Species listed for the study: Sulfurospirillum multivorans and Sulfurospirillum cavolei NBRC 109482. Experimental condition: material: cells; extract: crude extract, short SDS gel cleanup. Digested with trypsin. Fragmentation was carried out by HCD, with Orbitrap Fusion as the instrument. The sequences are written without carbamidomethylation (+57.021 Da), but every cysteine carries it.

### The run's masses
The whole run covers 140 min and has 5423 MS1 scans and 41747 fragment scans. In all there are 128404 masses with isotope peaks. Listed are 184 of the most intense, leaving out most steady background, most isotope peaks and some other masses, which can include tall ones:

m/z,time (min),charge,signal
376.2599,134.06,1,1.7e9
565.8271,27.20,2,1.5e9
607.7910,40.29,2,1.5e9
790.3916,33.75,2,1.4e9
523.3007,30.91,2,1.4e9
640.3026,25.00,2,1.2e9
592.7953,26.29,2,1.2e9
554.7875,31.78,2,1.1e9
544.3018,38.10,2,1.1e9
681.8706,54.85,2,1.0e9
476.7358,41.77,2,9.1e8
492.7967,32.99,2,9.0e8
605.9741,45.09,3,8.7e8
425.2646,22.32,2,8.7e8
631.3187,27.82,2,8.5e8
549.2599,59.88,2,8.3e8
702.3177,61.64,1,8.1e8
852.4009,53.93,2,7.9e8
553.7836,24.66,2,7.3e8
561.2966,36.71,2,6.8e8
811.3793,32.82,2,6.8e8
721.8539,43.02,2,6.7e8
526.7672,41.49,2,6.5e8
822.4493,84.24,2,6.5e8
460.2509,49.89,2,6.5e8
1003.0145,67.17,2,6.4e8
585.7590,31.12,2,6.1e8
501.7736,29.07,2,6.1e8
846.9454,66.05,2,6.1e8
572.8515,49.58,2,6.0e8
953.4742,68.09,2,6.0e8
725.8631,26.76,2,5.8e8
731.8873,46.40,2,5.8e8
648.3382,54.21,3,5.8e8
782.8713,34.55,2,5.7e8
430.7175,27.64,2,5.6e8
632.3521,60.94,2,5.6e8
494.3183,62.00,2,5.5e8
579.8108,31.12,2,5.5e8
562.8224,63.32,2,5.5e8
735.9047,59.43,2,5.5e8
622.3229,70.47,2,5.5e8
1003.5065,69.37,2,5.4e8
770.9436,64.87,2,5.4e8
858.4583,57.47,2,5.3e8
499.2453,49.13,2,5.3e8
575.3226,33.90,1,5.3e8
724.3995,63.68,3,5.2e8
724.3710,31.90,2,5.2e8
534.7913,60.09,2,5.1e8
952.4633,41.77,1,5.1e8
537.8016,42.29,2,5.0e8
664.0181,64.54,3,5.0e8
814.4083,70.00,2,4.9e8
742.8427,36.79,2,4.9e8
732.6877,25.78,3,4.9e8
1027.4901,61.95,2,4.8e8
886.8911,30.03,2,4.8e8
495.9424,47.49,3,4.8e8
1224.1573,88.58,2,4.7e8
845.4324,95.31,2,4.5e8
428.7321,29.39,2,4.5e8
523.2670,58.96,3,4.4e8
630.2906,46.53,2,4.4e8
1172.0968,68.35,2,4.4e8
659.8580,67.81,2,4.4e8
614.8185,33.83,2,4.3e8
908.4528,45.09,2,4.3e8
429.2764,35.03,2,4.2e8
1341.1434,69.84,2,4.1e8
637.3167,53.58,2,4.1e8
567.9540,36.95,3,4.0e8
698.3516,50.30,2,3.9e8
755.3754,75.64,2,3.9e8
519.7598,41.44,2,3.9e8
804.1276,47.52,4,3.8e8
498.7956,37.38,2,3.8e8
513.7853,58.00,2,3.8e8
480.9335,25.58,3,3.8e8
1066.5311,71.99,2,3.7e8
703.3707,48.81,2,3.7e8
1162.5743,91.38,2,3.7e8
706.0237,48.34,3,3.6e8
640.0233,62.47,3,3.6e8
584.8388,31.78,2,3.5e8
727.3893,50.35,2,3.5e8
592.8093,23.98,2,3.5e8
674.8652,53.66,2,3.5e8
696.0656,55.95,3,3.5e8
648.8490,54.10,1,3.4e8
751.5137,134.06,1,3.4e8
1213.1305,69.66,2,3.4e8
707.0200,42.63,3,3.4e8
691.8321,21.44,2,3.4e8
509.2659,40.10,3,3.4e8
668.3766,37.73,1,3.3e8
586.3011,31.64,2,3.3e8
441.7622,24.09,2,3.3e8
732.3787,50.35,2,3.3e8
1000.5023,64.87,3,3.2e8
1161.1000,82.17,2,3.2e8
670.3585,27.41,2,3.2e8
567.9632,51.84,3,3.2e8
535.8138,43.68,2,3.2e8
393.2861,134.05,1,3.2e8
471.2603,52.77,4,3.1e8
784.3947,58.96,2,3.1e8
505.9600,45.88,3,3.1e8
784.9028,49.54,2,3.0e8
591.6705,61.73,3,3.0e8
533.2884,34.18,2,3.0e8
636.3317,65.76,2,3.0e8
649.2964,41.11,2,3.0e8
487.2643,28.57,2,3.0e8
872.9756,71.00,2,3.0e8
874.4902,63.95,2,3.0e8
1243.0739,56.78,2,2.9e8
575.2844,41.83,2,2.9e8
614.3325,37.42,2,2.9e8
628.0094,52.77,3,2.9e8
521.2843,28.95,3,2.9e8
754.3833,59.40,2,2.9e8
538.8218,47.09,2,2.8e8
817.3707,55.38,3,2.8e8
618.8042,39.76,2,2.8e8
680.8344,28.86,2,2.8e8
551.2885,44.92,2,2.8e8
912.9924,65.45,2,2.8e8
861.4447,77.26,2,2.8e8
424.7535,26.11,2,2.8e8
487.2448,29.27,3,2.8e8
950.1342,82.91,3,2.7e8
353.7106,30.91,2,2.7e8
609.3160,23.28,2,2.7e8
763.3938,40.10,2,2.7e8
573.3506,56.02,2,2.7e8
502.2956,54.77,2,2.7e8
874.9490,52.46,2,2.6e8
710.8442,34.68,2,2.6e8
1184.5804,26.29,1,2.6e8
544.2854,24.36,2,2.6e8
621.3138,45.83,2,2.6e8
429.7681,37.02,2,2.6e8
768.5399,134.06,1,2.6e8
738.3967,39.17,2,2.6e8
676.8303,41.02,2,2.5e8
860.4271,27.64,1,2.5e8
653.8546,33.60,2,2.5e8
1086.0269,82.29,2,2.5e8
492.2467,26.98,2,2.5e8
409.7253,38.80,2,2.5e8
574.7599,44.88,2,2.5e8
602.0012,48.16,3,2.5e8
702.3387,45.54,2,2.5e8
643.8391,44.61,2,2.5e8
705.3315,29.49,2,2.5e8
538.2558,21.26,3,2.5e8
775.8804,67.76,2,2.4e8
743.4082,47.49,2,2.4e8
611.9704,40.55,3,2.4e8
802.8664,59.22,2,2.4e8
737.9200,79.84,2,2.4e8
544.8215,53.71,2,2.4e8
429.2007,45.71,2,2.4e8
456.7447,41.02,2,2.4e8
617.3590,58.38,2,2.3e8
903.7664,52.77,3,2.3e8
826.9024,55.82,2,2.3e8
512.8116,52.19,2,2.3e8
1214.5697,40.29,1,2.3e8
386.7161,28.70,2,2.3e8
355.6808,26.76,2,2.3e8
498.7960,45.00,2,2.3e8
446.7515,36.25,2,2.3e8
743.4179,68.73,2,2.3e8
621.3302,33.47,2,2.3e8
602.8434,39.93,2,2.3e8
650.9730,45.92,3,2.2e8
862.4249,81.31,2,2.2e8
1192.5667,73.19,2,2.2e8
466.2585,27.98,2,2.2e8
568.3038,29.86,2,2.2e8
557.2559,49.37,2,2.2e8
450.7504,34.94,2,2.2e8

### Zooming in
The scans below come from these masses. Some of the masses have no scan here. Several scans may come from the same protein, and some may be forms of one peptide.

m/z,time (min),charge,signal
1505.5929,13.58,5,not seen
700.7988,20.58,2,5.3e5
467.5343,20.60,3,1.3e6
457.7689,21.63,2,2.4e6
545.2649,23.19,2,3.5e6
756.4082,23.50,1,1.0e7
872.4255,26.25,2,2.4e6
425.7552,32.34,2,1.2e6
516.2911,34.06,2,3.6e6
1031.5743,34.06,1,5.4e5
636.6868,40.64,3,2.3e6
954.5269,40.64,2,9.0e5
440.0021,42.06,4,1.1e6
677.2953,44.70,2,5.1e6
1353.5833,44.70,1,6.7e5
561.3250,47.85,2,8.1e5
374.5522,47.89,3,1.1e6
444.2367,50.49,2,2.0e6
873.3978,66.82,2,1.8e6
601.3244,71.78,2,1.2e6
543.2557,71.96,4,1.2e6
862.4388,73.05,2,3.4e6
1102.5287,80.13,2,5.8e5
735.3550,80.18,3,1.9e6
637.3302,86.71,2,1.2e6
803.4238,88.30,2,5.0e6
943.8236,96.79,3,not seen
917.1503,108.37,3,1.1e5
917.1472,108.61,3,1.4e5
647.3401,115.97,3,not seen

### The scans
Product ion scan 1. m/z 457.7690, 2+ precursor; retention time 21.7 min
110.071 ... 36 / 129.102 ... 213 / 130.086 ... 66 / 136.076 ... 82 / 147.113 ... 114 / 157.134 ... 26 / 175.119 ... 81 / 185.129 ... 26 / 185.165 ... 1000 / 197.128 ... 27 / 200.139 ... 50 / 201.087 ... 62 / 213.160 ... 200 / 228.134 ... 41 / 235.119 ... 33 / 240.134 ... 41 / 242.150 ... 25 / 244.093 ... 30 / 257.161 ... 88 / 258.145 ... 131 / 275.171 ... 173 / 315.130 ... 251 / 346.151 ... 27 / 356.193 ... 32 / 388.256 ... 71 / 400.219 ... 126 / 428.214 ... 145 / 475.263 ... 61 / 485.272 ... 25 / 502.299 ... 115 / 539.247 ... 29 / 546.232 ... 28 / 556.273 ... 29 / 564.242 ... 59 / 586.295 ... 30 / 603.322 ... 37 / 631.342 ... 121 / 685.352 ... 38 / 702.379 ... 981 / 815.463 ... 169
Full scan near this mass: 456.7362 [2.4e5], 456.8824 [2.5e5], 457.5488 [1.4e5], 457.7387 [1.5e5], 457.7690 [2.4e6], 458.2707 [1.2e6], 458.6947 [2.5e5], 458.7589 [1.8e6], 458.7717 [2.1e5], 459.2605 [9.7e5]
Peak labels: 147.113 y1 +K, 275.171 y2 +Q, 388.256 y3 +I, 502.299 y4 +N, 631.342 y5 +E, 702.379 y6 +A, 815.463 y7 +I, 213.160 b2 +VI, 129.102 y1-H2O, 130.086 y1-NH3, 257.161 y2-H2O, 258.145 y2-NH3, 485.272 y4-NH3, 685.352 y6-NH3, 185.165 a2, 157.134 IA-CO internal, 185.129 IA internal, 200.139 NI-CO internal, 201.087 AE internal, 228.134 NI internal, 242.150 IQ internal, 244.093 EN internal, 315.130 AEN internal, 356.193 NIQ internal, 428.214 IAEN internal
Shortlist:
1. VIAENIQK: confident

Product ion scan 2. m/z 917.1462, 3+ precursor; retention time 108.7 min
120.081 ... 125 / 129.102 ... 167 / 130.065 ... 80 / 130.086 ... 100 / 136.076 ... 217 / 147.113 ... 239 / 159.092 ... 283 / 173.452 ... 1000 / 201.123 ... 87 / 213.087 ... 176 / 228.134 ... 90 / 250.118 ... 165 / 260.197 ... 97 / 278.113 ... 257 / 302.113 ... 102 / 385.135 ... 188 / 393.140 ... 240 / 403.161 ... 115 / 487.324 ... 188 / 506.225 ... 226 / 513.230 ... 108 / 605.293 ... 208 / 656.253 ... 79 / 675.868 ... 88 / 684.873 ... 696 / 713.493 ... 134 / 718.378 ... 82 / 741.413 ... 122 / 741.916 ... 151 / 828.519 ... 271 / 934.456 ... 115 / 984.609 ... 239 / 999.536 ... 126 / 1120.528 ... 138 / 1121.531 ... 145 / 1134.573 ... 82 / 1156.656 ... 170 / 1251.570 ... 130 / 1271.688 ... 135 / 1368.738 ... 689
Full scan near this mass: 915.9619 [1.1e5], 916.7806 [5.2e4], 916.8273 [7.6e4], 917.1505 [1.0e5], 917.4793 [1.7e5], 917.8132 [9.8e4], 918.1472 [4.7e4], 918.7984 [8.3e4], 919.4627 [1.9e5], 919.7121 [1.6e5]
Peak labels: 147.113 y1 +K, 999.536 y9, 1134.573 b11, 129.102 y1-H2O, 130.086 y1-NH3, 120.081 immonium F, 159.092 immonium W
Shortlist:
1. WASHGTPNIGLIWGFLPEVGIDIEK: possible

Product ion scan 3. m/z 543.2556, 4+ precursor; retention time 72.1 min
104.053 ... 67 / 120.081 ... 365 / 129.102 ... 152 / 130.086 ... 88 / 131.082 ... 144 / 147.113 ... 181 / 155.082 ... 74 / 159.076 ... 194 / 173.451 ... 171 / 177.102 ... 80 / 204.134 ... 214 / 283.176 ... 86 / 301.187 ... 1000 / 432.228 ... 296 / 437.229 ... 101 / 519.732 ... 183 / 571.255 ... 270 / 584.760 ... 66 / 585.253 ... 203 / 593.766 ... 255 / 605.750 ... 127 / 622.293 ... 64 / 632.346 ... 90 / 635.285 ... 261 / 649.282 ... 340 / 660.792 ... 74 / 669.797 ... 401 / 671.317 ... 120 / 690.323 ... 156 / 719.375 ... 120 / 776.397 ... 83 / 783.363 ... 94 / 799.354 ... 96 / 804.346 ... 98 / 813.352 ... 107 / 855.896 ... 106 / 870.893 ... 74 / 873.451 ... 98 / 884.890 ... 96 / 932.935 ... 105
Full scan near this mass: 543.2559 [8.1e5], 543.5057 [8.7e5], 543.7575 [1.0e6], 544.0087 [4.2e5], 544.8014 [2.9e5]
Peak labels: no assignments
Shortlist: no peptide assigned

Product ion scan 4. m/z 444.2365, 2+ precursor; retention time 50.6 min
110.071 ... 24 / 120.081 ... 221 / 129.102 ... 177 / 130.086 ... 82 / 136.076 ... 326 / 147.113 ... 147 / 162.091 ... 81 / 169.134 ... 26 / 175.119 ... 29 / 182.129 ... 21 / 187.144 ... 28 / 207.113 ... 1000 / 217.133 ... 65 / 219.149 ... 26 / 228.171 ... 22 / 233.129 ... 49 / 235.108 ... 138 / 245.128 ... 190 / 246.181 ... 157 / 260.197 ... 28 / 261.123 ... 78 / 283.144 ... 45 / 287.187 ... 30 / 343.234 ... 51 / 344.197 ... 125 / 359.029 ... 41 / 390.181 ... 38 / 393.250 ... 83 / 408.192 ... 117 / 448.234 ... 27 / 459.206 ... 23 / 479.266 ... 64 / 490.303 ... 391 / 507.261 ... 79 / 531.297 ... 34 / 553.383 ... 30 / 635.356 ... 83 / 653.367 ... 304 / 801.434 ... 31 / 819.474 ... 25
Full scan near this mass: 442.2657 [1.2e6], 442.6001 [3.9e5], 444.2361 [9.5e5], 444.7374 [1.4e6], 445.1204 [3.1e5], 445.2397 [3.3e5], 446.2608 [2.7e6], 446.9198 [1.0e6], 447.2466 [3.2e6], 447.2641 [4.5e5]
Peak labels: 147.113 y1 +K, 246.181 y2 +V, 393.250 y3 +F, 490.303 y4 +P, 653.367 y5 +Y, 235.108 b2 +SF, 129.102 y1-H2O, 130.086 y1-NH3, 228.171 y2-H2O, 207.113 a2, 217.133 PF-CO internal, 233.129 YP-CO internal, 245.128 PF internal, 261.123 YP internal, 344.197 PFV internal, 408.192 FYP internal, 507.261 YPFV internal, 120.081 immonium F, 136.076 immonium Y
Shortlist:
1. SFYPFVK: confident

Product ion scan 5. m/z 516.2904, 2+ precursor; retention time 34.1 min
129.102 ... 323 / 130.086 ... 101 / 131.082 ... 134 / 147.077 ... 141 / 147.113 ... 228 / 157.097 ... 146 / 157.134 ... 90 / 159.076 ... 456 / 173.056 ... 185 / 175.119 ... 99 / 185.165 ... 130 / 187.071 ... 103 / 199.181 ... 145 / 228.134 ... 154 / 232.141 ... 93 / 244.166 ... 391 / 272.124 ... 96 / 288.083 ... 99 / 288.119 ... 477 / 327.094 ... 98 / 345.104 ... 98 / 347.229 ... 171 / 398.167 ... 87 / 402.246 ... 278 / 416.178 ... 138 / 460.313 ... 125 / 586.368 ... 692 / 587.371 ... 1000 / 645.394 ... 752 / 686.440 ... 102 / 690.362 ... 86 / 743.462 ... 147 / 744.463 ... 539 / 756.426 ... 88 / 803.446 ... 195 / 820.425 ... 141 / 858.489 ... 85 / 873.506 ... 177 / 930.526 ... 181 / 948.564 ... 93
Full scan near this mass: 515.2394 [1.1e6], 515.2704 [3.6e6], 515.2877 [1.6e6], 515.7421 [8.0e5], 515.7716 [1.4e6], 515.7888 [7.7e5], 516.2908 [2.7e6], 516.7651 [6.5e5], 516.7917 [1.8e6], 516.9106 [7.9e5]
Peak labels: 147.113 y1 +K, 347.229 y3 +SL, 460.313 y4 +L, 645.394 y6 +GQ, 744.463 y7 +V, 873.506 y8 +E, 930.526 y9 +G, 159.076 b2 +TG, 288.119 b3 +E, 129.102 y1-H2O, 130.086 y1-NH3, 131.082 a2
Shortlist:
1. TGEVGQLSLK: confident
Apparently also in the isolation window: GDDGVAIAVGR, 2+, precursor 515.27. Ions: 173.056 b2, 175.119 y1, 232.141 y2, 288.083 b3, 345.104 b4, 402.246 y4, 586.368 y6

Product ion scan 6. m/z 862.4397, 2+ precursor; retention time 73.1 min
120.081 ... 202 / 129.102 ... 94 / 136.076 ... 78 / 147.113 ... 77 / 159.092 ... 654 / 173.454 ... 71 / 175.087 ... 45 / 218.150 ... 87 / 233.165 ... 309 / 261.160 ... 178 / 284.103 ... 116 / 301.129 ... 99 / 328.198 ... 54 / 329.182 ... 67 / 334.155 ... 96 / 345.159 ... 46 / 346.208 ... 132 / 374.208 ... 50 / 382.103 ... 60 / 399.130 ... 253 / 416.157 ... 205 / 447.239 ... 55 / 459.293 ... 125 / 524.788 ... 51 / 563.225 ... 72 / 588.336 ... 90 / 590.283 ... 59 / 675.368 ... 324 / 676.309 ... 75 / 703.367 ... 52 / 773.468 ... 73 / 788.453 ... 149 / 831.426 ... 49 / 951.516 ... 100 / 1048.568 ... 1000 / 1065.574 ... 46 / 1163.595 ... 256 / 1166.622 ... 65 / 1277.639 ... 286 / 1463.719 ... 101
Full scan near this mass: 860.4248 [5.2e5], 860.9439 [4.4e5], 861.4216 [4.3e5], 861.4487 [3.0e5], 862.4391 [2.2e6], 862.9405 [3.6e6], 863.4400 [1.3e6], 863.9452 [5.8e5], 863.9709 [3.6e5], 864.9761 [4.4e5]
Peak labels: 147.113 y1 +K, 218.150 y2 +A, 346.208 y3 +Q, 459.293 y4 +I, 588.336 y5 +E, 675.368 y6 +S, 788.453 y7 +L, 951.516 y8 +Y, 1048.568 y9 +P, 524.788 y9²⁺, 1163.595 y10 +D, 1277.639 y11 +N, 1463.719 y12 +W, 261.160 b2 +LF, 447.239 b3 +W, 676.309 b5 +ND, 129.102 y1-H2O, 328.198 y3-H2O, 329.182 y3-NH3, 233.165 a2, 301.129 WN internal, 334.155 FW internal, 374.208 PYL internal, 416.157 WND internal, 563.225 FWND internal, 590.283 PYLSE internal, 703.367 PYLSEI internal, 120.081 immonium F, 136.076 immonium Y, 159.092 immonium W
Shortlist:
1. LFWNDPYLSEIQAK: confident

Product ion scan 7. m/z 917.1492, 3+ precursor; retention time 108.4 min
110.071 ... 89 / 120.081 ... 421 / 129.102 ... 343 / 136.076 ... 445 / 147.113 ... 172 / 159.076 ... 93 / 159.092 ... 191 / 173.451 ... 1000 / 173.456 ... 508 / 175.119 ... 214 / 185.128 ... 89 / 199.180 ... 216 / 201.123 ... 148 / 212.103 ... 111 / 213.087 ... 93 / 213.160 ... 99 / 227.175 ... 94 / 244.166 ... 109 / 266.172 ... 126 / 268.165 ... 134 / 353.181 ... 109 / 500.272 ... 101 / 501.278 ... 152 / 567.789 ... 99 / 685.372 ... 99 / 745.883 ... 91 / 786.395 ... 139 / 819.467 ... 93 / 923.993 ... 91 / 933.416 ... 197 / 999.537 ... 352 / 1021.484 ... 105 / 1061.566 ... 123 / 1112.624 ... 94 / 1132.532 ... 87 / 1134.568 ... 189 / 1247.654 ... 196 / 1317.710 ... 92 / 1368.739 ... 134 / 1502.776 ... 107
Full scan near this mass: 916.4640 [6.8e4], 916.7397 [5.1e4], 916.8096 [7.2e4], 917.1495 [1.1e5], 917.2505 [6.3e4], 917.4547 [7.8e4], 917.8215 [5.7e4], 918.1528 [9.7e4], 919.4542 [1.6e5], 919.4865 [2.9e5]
Peak labels: 147.113 y1 +K, 999.537 y9, 500.272 y9²⁺, 1112.624 y10 +L, 1502.776 y13 +WGF, 1021.484 b10, 1134.568 b11 +L, 567.789 b11²⁺, 1247.654 b12 +I, 745.883 b14²⁺ +WG, 129.102 y1-H2O, 110.071 immonium H, 120.081 immonium F, 159.092 immonium W
Shortlist:
1. WASHGTPNIGLIWGFLPEVGIDIEK: probable

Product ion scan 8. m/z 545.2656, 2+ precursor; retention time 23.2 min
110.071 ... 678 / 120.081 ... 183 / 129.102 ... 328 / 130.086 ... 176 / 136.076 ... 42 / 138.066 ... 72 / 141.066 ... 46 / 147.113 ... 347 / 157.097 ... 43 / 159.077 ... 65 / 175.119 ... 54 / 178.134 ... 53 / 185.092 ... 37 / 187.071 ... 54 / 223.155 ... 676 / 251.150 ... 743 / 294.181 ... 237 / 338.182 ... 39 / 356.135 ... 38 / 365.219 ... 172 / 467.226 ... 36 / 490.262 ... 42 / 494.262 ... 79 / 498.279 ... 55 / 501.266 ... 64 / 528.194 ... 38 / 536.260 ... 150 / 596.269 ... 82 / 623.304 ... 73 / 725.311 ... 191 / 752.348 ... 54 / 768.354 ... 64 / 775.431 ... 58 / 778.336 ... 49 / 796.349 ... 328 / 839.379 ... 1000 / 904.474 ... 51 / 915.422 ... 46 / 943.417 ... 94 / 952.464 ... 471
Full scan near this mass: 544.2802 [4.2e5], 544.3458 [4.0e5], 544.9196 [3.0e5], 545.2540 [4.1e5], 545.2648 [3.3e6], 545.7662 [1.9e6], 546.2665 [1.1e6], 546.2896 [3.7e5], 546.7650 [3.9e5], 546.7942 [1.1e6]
Peak labels: 147.113 y1 +K, 294.181 y2 +F, 365.219 y3 +A, 494.262 y4 +E, 623.304 y5 +E, 752.348 y6 +E, 839.379 y7 +S, 952.464 y8 +L, 251.150 b2 +HL, 338.182 b3 +S, 467.226 b4 +E, 596.269 b5 +E, 725.311 b6 +E, 796.349 b7 +A, 943.417 b8 +F, 129.102 y1-H2O, 130.086 y1-NH3, 778.336 b7-H2O, 223.155 a2, 768.354 a7, 915.422 a8, 536.260 precursor-H2O²⁺, 110.071 immonium H, 120.081 immonium F
Shortlist:
1. HLSEEEAFK: confident

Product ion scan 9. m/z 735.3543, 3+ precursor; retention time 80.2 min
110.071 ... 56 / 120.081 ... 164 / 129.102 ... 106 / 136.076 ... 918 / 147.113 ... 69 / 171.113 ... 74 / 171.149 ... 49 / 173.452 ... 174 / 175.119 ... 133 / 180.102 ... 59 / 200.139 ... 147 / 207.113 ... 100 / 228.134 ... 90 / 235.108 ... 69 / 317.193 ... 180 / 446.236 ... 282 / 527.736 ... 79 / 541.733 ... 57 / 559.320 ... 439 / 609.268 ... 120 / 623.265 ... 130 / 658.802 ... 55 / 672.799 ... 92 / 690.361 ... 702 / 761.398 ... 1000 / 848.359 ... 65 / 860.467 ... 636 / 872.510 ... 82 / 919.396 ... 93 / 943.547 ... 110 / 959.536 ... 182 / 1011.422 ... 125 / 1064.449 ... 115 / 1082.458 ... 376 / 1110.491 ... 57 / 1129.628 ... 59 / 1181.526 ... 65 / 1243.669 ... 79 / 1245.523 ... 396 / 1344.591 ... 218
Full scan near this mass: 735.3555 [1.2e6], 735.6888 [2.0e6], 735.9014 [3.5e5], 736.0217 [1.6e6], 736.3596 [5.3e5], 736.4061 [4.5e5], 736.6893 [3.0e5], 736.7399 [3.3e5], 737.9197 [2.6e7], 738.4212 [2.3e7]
Peak labels: 175.119 y1 +R, 317.193 y3 +AA, 446.236 y4 +E, 559.320 y5 +I, 690.361 y6 +M, 761.398 y7 +A, 860.467 y8 +V, 959.536 y9 +V, 235.108 b2 +YA, 919.396 b8, 1082.458 b9 +Y, 541.733 b9²⁺, 1245.523 b10 +Y, 623.265 b10²⁺, 1344.591 b11 +V, 672.799 b11²⁺, 1064.449 b9-H2O, 207.113 a2, 171.113 VA internal, 110.071 immonium H, 120.081 immonium F, 136.076 immonium Y
Shortlist:
1. YAPFHTDSYYVVAMIEAAR: confident

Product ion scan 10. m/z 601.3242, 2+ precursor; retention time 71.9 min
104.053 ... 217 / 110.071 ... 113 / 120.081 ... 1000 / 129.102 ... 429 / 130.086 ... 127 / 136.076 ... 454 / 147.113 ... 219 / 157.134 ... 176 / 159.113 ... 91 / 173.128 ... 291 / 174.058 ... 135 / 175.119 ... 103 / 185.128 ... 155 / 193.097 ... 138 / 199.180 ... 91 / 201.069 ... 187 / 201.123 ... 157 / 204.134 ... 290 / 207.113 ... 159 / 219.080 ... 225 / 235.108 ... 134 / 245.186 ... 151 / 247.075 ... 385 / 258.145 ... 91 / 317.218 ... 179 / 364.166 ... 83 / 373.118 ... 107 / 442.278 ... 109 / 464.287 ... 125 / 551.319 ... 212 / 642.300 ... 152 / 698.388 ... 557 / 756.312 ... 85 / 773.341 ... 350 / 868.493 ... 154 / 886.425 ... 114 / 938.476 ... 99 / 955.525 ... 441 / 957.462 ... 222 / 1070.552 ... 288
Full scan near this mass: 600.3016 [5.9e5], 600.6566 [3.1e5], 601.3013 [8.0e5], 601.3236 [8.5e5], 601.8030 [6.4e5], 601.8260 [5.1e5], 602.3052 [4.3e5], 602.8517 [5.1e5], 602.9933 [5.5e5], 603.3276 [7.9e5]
Peak labels: 245.186 y2 +LL, 642.300 b5, 773.341 b6 +M, 886.425 b7 +I, 957.462 b8 +A, 1070.552 b9 +L, 756.312 b6-NH3, 104.053 immonium M, 110.071 immonium H, 120.081 immonium F
Shortlist:
1. QHFTQMIALL: confident

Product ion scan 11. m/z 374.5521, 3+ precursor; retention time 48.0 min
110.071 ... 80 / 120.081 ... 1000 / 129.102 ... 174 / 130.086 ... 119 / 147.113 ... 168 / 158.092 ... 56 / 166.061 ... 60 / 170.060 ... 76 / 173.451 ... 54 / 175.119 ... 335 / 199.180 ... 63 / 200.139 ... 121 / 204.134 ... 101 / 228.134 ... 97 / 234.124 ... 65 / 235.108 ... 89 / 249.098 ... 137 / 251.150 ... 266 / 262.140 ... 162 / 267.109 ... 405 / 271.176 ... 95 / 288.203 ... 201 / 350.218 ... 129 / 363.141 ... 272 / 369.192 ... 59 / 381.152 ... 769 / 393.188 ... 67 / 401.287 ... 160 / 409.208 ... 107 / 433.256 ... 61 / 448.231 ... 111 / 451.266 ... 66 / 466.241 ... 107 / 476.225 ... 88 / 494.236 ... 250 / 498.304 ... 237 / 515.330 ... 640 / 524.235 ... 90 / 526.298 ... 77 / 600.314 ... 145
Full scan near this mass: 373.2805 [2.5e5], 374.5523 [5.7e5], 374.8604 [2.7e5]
Peak labels: 175.119 y1 +R, 288.203 y2 +L, 401.287 y3 +L, 515.330 y4 +N, 267.109 b2 +EH, 381.152 b3 +N, 494.236 b4 +I, 158.092 y1-NH3, 271.176 y2-NH3, 498.304 y4-NH3, 249.098 b2-H2O, 363.141 b3-H2O, 476.225 b4-H2O, 466.241 a4, 200.139 NI-CO internal, 228.134 NI internal, 110.071 immonium H
Shortlist:
1. EHNIINLLR: confident

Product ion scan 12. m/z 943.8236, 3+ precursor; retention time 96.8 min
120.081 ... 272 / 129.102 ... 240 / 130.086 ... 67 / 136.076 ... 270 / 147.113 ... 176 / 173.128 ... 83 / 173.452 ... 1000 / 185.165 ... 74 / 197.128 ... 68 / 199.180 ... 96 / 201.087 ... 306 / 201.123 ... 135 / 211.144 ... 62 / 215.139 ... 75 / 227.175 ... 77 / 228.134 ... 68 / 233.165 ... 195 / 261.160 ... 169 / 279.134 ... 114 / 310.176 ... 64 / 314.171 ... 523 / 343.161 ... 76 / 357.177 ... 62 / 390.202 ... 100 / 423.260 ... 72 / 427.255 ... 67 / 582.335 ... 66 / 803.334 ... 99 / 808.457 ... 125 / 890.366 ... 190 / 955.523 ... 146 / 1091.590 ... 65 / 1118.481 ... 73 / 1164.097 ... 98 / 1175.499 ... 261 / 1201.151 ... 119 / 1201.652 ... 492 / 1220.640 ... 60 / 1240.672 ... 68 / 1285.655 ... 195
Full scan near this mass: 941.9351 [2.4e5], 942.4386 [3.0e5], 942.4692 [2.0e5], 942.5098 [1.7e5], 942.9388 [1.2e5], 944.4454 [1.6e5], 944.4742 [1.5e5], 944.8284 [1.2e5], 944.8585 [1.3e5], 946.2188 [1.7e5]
Peak labels: 147.113 y1 +K, 1164.097 y21²⁺, 1220.640 y22²⁺ +I, 261.160 b2 +IF, 390.202 b3 +E, 1285.655 b23²⁺, 129.102 y1-H2O, 130.086 y1-NH3, 233.165 a2, 120.081 immonium F, 136.076 immonium Y
Shortlist:
1. IFEISTSDVFSITHNSATYIETLLK: possible

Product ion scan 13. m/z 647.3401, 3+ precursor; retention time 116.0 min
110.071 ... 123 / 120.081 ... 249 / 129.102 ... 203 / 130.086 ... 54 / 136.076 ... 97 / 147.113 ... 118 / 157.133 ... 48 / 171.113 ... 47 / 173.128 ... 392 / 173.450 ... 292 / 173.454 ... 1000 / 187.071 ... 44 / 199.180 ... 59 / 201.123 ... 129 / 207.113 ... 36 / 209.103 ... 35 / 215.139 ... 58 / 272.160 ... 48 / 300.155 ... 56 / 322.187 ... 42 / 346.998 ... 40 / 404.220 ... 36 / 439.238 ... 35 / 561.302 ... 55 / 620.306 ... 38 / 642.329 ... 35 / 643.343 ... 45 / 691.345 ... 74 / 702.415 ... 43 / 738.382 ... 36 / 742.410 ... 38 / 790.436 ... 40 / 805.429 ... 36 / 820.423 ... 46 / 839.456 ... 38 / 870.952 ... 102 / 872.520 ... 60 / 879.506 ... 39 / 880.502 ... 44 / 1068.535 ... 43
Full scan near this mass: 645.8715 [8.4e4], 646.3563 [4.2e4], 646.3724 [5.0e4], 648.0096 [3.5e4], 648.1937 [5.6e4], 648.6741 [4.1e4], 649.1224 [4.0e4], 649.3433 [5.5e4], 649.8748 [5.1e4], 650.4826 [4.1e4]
Peak labels: no assignments
Shortlist: no peptide assigned

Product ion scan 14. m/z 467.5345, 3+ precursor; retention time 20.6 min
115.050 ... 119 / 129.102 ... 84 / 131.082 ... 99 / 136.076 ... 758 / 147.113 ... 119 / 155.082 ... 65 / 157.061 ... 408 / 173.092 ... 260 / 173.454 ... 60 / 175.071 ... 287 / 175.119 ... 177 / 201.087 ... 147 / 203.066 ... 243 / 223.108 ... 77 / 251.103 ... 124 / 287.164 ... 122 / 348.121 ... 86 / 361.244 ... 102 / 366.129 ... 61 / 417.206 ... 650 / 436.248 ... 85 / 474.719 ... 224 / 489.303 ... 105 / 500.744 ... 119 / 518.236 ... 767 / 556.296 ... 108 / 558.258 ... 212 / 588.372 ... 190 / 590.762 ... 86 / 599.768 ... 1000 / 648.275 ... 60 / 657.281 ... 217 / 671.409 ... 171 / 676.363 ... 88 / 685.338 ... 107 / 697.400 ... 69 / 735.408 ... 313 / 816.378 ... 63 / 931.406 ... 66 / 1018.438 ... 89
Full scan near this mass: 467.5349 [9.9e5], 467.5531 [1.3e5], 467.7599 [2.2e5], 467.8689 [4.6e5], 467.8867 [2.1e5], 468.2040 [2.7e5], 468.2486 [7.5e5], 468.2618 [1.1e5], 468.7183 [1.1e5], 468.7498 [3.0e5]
Peak labels: 175.119 y1 +R, 287.164 y4²⁺ +NQR, 417.206 y6²⁺ +ME, 474.719 y7²⁺ +D, 518.236 y8²⁺ +S, 599.768 y9²⁺ +Y, 657.281 y10²⁺ +D, 203.066 b2 +SD, 366.129 b3 +Y, 556.296 y4-NH3, 685.338 y5-NH3, 816.378 y6-NH3, 931.406 y7-NH3, 1018.438 y8-NH3, 590.762 y9-H2O²⁺, 648.275 y10-H2O²⁺, 348.121 b3-H2O, 175.071 a2, 223.108 YS-CO internal, 251.103 YS internal, 136.076 immonium Y
Shortlist:
1. SDYSDMENQRR: confident
Apparently also in the isolation window: AEM[+15.9949]VQTLK, 2+, precursor 468.25. Ions: 147.113 y1, 201.087 b2, 361.244 y3, 489.303 y4, 588.372 y5, 735.408 y6

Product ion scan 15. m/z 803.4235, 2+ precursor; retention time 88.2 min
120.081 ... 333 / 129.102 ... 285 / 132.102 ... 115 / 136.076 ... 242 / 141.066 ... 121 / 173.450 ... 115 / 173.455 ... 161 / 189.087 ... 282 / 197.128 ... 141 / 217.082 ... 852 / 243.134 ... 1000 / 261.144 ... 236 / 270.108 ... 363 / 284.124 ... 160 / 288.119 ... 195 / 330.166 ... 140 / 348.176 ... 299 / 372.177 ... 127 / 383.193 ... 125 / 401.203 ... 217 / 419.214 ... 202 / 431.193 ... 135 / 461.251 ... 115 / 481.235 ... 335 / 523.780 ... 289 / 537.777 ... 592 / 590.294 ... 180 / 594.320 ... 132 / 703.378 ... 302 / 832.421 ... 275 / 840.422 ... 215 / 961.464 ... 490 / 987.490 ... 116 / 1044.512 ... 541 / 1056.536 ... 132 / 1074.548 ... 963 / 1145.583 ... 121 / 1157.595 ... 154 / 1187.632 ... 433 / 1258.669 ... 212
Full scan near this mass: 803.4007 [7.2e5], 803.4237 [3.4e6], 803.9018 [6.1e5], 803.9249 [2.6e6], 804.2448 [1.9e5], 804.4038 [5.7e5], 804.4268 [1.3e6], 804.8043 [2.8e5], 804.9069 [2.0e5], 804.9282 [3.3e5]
Peak labels: 132.102 y1 +L, 261.144 y2 +E, 348.176 y3 +S, 419.214 y4 +A, 461.251 b4, 590.294 b5 +E, 703.378 b6 +L, 832.421 b7 +E, 961.464 b8 +E, 481.235 b8²⁺, 1074.548 b9 +L, 537.777 b9²⁺, 1187.632 b10 +I, 594.320 b10²⁺, 1258.669 b11 +A, 243.134 y2-H2O, 330.166 y3-H2O, 401.203 y4-H2O, 1056.536 b9-H2O, 189.087 SE-CO internal, 217.082 SE internal, 270.108 ASE-H2O internal, 288.119 ASE internal, 372.177 ELE internal, 120.081 immonium F
Shortlist:
1. FGKQELEELIASEL: confident
Apparently also in the isolation window: DVSFIGFGTFSTATR, 2+, precursor 803.40. Ions: 840.422 y8, 987.490 y9, 1044.512 y10, 1157.595 y11

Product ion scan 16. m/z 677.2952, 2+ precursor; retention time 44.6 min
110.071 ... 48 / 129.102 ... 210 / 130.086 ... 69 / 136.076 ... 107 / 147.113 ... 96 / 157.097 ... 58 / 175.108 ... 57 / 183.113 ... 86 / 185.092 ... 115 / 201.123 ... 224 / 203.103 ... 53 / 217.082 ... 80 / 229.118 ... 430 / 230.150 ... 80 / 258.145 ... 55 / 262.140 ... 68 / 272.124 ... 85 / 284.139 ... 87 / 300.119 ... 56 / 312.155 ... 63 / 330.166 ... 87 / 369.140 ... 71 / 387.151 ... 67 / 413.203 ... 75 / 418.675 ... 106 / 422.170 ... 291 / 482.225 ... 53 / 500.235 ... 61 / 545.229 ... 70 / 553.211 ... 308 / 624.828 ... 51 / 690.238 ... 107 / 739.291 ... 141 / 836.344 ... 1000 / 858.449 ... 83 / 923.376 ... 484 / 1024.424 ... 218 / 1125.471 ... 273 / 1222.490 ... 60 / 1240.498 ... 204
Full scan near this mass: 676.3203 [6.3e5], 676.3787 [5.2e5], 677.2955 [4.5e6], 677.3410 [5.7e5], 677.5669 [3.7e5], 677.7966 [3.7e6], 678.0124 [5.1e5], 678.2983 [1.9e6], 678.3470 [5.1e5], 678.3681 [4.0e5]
Peak labels: 147.113 y1 +K, 262.140 y2 +D, 422.170 y3 +C, 553.211 y4 +M, 739.291 y5 +W, 836.344 y6 +P, 418.675 y6²⁺, 923.376 y7 +S, 1024.424 y8 +T, 1125.471 y9 +T, 1240.498 y10 +D, 229.118 b2 +ID, 330.166 b3 +T, 129.102 y1-H2O, 130.086 y1-NH3, 1222.490 y10-H2O, 312.155 b3-H2O, 413.203 b4-H2O, 500.235 b5-H2O, 201.123 a2, 157.097 SP-CO internal, 175.108 TT-CO internal, 185.092 SP internal, 203.103 TT internal, 217.082 DT internal, 284.139 PW internal, 690.238 PWMCD internal
Shortlist:
1. IDTTSPWMCDK: confident

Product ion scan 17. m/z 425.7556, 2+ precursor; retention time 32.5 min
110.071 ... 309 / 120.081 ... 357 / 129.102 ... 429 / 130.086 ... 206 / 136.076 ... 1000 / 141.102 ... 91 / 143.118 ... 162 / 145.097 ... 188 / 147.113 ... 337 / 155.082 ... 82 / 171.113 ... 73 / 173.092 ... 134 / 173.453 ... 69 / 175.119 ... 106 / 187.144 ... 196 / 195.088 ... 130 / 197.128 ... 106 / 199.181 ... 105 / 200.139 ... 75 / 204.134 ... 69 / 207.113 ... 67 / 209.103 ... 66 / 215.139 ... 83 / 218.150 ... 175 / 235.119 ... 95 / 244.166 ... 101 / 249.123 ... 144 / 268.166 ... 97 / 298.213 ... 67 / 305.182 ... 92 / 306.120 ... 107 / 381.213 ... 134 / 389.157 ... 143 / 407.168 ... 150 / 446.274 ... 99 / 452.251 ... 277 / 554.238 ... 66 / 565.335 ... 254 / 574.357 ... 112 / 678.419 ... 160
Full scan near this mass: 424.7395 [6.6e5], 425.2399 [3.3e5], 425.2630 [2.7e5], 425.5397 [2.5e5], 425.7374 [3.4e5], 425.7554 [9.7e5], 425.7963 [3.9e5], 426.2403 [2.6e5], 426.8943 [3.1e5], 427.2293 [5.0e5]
Peak labels: 147.113 y1 +K, 218.150 y2 +A, 381.213 y3 +Y, 452.251 y4 +A, 565.335 y5 +I, 678.419 y6 +L, 173.092 b2 +AT, 129.102 y1-H2O, 130.086 y1-NH3, 200.139 y2-H2O, 155.082 b2-H2O, 268.166 b3-H2O, 145.097 a2, 187.144 TL-CO internal, 197.128 TL-H2O internal, 215.139 TL internal, 298.213 LIA internal, 136.076 immonium Y
Shortlist:
1. ATLIAYAK: confident

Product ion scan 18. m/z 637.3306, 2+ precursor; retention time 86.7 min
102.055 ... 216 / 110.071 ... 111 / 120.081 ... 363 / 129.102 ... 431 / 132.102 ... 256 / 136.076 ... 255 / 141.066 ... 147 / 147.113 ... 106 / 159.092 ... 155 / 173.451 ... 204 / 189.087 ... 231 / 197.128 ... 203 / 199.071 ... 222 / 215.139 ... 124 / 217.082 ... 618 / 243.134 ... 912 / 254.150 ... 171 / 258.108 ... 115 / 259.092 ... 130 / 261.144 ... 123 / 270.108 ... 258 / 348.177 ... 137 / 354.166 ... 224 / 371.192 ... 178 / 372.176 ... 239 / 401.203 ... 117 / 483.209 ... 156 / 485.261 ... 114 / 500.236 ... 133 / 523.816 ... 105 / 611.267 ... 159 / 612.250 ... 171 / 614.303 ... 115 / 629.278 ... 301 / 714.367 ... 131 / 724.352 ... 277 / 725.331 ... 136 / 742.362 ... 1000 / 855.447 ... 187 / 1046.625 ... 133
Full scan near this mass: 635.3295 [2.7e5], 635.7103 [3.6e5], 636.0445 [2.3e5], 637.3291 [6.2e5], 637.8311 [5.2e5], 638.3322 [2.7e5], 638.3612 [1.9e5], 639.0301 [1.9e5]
Compared with scan 15, this peptide measures about 332.19 Da lighter. The peaks in common include scan 15's y1, y2 and y3. Moved by the same mass: scan 15's b5 to 258.108 (b2 here), b6 to 371.192 (b3 here), b7 to 500.236 (b4 here), b8 to 629.278 (b5 here), b9 to 742.362 (b6 here).
Peak labels: 132.102 y1 +L, 261.144 y2 +E, 348.177 y3 +S, 258.108 b2 +QE, 371.192 b3 +L, 500.236 b4 +E, 629.278 b5 +E, 742.362 b6 +L, 855.447 b7 +I, 243.134 y2-H2O, 401.203 y4-H2O, 354.166 b3-NH3, 483.209 b4-NH3, 611.267 b5-H2O, 612.250 b5-NH3, 724.352 b6-H2O, 725.331 b6-NH3, 714.367 a6, 189.087 SE-CO internal, 199.071 SE-H2O internal, 217.082 SE internal, 259.092 EE internal, 372.176 ELE internal, 485.261 LEEL internal, 102.055 immonium E
Shortlist:
1. QELEELIASEL: confident

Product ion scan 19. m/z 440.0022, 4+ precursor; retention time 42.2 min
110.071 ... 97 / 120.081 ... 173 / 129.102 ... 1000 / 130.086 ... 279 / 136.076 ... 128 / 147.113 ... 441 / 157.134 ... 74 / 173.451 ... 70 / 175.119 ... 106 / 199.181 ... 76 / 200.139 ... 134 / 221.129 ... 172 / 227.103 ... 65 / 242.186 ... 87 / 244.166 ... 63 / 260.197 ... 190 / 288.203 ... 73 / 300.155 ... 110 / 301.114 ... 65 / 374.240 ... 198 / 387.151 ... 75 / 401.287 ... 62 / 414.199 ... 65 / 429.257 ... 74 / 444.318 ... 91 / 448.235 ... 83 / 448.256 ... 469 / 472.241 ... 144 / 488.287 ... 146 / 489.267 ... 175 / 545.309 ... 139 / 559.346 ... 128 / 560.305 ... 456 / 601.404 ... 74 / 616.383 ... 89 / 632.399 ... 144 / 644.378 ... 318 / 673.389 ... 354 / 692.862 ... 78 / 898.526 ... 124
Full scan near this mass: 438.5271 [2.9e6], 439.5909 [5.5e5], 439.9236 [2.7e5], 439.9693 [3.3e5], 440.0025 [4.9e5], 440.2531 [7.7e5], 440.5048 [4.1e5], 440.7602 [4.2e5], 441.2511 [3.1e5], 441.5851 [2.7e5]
Peak labels: 147.113 y1 +K, 260.197 y2 +I, 444.318 y4 +AL, 559.346 y5 +D, 898.526 y8 +PEI, 429.257 y11³⁺ +MKK, 242.186 b2 +LK, 472.241 b4 +DD, 692.862 b12²⁺, 129.102 y1-H2O, 130.086 y1-NH3, 300.155 IDA internal
Shortlist:
1. LKDDMKKPEIDALIK: confident
Apparently also in the isolation window: KYGVPVIADGGIK, 3+, precursor 439.59. Ions: 374.240 y4, 448.256 b4, 489.267 y5, 545.309 b5, 560.305 y6, 644.378 b6, 673.389 y7

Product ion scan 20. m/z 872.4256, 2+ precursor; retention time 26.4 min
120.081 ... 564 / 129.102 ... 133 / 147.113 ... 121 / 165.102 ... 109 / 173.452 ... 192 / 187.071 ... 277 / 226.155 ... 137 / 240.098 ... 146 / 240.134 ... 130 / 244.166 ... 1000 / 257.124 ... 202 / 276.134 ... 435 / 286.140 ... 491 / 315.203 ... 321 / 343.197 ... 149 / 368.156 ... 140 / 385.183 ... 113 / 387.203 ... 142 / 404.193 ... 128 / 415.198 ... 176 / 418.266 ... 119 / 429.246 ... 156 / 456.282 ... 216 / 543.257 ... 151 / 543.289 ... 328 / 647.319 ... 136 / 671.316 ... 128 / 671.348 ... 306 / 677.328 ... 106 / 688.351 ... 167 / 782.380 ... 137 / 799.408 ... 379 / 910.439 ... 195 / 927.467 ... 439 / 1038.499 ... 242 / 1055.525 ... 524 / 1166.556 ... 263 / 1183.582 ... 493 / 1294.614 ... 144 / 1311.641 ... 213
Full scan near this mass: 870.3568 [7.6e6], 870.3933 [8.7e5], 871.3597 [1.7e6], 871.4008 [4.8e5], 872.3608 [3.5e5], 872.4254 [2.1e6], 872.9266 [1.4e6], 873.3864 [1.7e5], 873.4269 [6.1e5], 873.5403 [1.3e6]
Peak labels: 147.113 y1 +K, 244.166 y2 +P, 315.203 y3 +A, 429.246 y4 +N, 543.289 y5 +N, 671.348 y6 +Q, 799.408 y7 +Q, 927.467 y8 +Q, 1055.525 y9 +Q, 1183.582 y10 +Q, 1311.641 y11 +Q, 187.071 b2 +EG, 286.140 b3 +V, 129.102 y1-H2O, 226.155 y2-H2O, 782.380 y7-NH3, 910.439 y8-NH3, 1038.499 y9-NH3, 1166.556 y10-NH3, 1294.614 y11-NH3, 415.198 b4-H2O, 543.257 b5-H2O, 671.316 b6-H2O, 257.124 QQ internal, 276.134 FQ internal, 385.183 QQQ internal, 404.193 FQQ internal, 120.081 immonium F
Shortlist:
1. EGVFQQQQQQNNAPK: confident

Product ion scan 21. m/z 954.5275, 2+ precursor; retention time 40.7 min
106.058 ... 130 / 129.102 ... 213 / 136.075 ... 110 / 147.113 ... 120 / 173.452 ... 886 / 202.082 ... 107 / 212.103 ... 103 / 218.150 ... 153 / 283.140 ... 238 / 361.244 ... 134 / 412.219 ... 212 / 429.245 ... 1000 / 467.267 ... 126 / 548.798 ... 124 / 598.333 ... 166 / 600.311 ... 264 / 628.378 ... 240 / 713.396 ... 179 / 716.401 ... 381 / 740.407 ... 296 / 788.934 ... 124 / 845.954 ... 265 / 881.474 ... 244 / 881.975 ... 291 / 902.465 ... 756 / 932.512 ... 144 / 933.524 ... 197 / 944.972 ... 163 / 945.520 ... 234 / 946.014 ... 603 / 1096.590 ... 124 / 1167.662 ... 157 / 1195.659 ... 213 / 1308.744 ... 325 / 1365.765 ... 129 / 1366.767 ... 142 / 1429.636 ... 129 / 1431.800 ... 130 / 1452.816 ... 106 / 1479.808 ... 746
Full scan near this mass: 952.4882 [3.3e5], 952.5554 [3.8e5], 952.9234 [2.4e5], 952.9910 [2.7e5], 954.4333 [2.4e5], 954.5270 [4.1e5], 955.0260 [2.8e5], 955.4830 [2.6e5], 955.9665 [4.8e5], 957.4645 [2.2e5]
Peak labels: 147.113 y1 +K, 218.150 y2 +A, 429.245 y4 +PN, 600.311 y6 +GN, 713.396 y7 +L, 628.378 b6, 933.524 b9 +PHA, 467.267 b9²⁺, 1096.590 b10 +Y, 548.798 b10²⁺, 1195.659 b11 +V, 598.333 b11²⁺, 1308.744 b12 +L, 1365.765 b13 +G, 1479.808 b14 +N, 740.407 b14²⁺, 788.934 b15²⁺ +P, 845.954 b16²⁺ +N, 881.474 b17²⁺ +A, 129.102 y1-H2O, 412.219 y4-NH3, 1167.662 a11, 945.520 precursor-H2O²⁺, 946.014 precursor-NH3²⁺, 212.103 NP internal, 283.140 PNA internal, 136.075 immonium Y, 881.975 b17²⁺ 13C, 1366.767 b13 13C
Shortlist:
1. TSALVRPHAYVLGNPNAK: confident

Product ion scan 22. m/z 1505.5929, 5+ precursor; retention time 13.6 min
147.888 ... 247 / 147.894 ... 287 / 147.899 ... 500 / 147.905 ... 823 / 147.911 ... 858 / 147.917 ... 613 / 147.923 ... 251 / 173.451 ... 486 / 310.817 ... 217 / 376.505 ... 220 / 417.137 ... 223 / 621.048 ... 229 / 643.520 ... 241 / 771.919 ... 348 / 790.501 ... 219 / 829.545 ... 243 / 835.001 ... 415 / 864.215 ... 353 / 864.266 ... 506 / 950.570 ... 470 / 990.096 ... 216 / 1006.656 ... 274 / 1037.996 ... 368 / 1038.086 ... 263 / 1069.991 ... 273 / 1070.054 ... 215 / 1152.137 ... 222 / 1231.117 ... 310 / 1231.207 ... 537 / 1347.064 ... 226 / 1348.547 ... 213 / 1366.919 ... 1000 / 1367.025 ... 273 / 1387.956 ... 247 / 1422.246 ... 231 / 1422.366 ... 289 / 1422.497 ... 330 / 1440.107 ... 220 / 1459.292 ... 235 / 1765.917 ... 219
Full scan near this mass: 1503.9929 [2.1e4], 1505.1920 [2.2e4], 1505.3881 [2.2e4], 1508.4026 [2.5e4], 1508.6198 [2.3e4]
Peak labels: no assignments
Shortlist: unassigned

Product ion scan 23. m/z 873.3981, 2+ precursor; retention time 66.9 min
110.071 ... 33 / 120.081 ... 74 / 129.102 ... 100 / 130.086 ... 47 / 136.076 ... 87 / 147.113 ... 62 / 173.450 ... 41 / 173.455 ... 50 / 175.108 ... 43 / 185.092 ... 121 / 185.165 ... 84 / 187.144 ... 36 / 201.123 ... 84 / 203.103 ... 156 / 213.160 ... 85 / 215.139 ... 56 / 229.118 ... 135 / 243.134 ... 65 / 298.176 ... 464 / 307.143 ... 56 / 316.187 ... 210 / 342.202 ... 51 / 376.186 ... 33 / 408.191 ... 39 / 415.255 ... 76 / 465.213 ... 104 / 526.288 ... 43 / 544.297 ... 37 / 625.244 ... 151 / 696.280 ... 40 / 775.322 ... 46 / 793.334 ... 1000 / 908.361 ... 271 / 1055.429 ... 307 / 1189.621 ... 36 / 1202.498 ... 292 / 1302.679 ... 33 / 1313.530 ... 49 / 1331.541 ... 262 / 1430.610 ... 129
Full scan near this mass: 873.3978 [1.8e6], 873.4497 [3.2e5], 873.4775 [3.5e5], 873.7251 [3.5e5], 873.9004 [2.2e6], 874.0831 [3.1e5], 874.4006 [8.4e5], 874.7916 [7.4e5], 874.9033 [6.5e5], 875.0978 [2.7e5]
Peak labels: 147.113 y1 +K, 307.143 y2 +C, 408.191 y3 +T, 465.213 y4 +G, 625.244 y5 +C, 696.280 y6 +A, 793.334 y7 +P, 908.361 y8 +D, 1055.429 y9 +F, 1202.498 y10 +F, 1331.541 y11 +E, 1430.610 y12 +V, 203.103 b2 +TT, 316.187 b3 +I, 415.255 b4 +V, 544.297 b5 +E, 129.102 y1-H2O, 130.086 y1-NH3, 775.322 y7-H2O, 1313.530 y11-H2O, 185.092 b2-H2O, 298.176 b3-H2O, 526.288 b5-H2O, 175.108 a2, 185.165 IV-CO internal, 187.144 TI-CO internal, 201.123 VE-CO internal, 213.160 IV internal, 215.139 TI internal, 229.118 VE internal, 342.202 IVE internal, 376.186 VEF internal, 120.081 immonium F
Shortlist:
1. TTIVEFFDPACGTCK: confident

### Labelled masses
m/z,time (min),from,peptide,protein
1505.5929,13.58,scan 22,unknown,-
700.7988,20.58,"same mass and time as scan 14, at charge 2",SDYSDMENQRR,alaXM
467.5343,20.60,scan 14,SDYSDMENQRR,alaXM
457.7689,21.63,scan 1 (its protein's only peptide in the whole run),VIAENIQK,Acyl coenzyme A hydrolase family protein VdlD (A0AA86DYI6) (rests on one peptide)
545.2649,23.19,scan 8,HLSEEEAFK,ade
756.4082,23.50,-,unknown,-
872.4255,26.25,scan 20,EGVFQQQQQQNNAPK,Periplasmic protein (A0AA86AM86)
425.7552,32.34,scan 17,ATLIAYAK,Periplasmic protein (A0AA86AM86)
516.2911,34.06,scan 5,TGEVGQLSLK,alaXM
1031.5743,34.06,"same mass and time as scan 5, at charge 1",TGEVGQLSLK,alaXM
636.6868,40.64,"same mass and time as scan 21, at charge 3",TSALVRPHAYVLGNPNAK,Thioredoxin-like domain-containing protein (A0AA86APB3)
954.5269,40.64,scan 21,TSALVRPHAYVLGNPNAK,Thioredoxin-like domain-containing protein (A0AA86APB3)
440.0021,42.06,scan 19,LKDDMKKPEIDALIK,Thioredoxin-like domain-containing protein (A0AA86APB3)
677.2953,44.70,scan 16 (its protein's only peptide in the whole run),IDTTSPWMCDK,DUF7479 domain-containing protein (A0AA86AN49) (rests on one peptide)
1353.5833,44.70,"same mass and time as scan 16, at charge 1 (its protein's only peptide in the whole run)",IDTTSPWMCDK,DUF7479 domain-containing protein (A0AA86AN49) (rests on one peptide)
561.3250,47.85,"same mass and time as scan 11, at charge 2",EHNIINLLR,ade
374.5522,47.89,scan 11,EHNIINLLR,ade
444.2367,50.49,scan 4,SFYPFVK,Thioredoxin-like domain-containing protein (A0AA86APB3)
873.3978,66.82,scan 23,TTIVEFFDPACGTCK,Thioredoxin-like domain-containing protein (A0AA86APB3)
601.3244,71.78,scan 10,QHFTQMIALL,ade
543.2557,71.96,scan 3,unknown,-
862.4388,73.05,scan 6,LFWNDPYLSEIQAK,alaXM
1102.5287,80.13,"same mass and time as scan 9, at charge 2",YAPFHTDSYYVVAMIEAAR,Thioredoxin-like domain-containing protein (A0AA86APB3)
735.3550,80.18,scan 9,YAPFHTDSYYVVAMIEAAR,Thioredoxin-like domain-containing protein (A0AA86APB3)
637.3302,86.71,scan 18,QELEELIASEL,Thioredoxin-like domain-containing protein (A0AA86APB3)
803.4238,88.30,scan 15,FGKQELEELIASEL,Thioredoxin-like domain-containing protein (A0AA86APB3)
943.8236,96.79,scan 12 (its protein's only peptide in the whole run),IFEISTSDVFSITHNSATYIETLLK (uncertain),"Diguanylate cyclase/phosphodiesterase (A0AA86ALT3), if the peptide is right (rests on one peptide)"
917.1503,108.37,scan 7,WASHGTPNIGLIWGFLPEVGIDIEK,Thioredoxin-like domain-containing protein (A0AA86APB3)
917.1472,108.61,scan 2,WASHGTPNIGLIWGFLPEVGIDIEK (uncertain),"Thioredoxin-like domain-containing protein (A0AA86APB3), if the peptide is right"
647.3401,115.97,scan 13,unknown,-

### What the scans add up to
- Scans 4, 7, 9, 15, 18, 19, 21 and 23: 8 peptides of Thioredoxin-like domain-containing protein (SMUL_2057, A0AA86APB3). These scans cover residues 37-76, 92-110, 129-168 and 195-208 of its 208 residues. Scan 2 may belong here too.
- Scans 5, 6 and 14: 3 peptides of Alanyl-tRNA editing protein AlaX-M (alaXM, A0AA86DZ85). These scans cover residues 5-18, 157-167 and 187-196 of its 213 residues.
- Scans 8, 10 and 11: 3 peptides of Adenine deaminase (ade, A0AA86AJX4). These scans cover residues 140-148, 257-265 and 321-330 of its 330 residues.
- Scans 17 and 20: 2 peptides of Periplasmic protein (SMUL_2026, A0AA86AM86). These scans cover residues 85-92 and 125-139 of its 167 residues.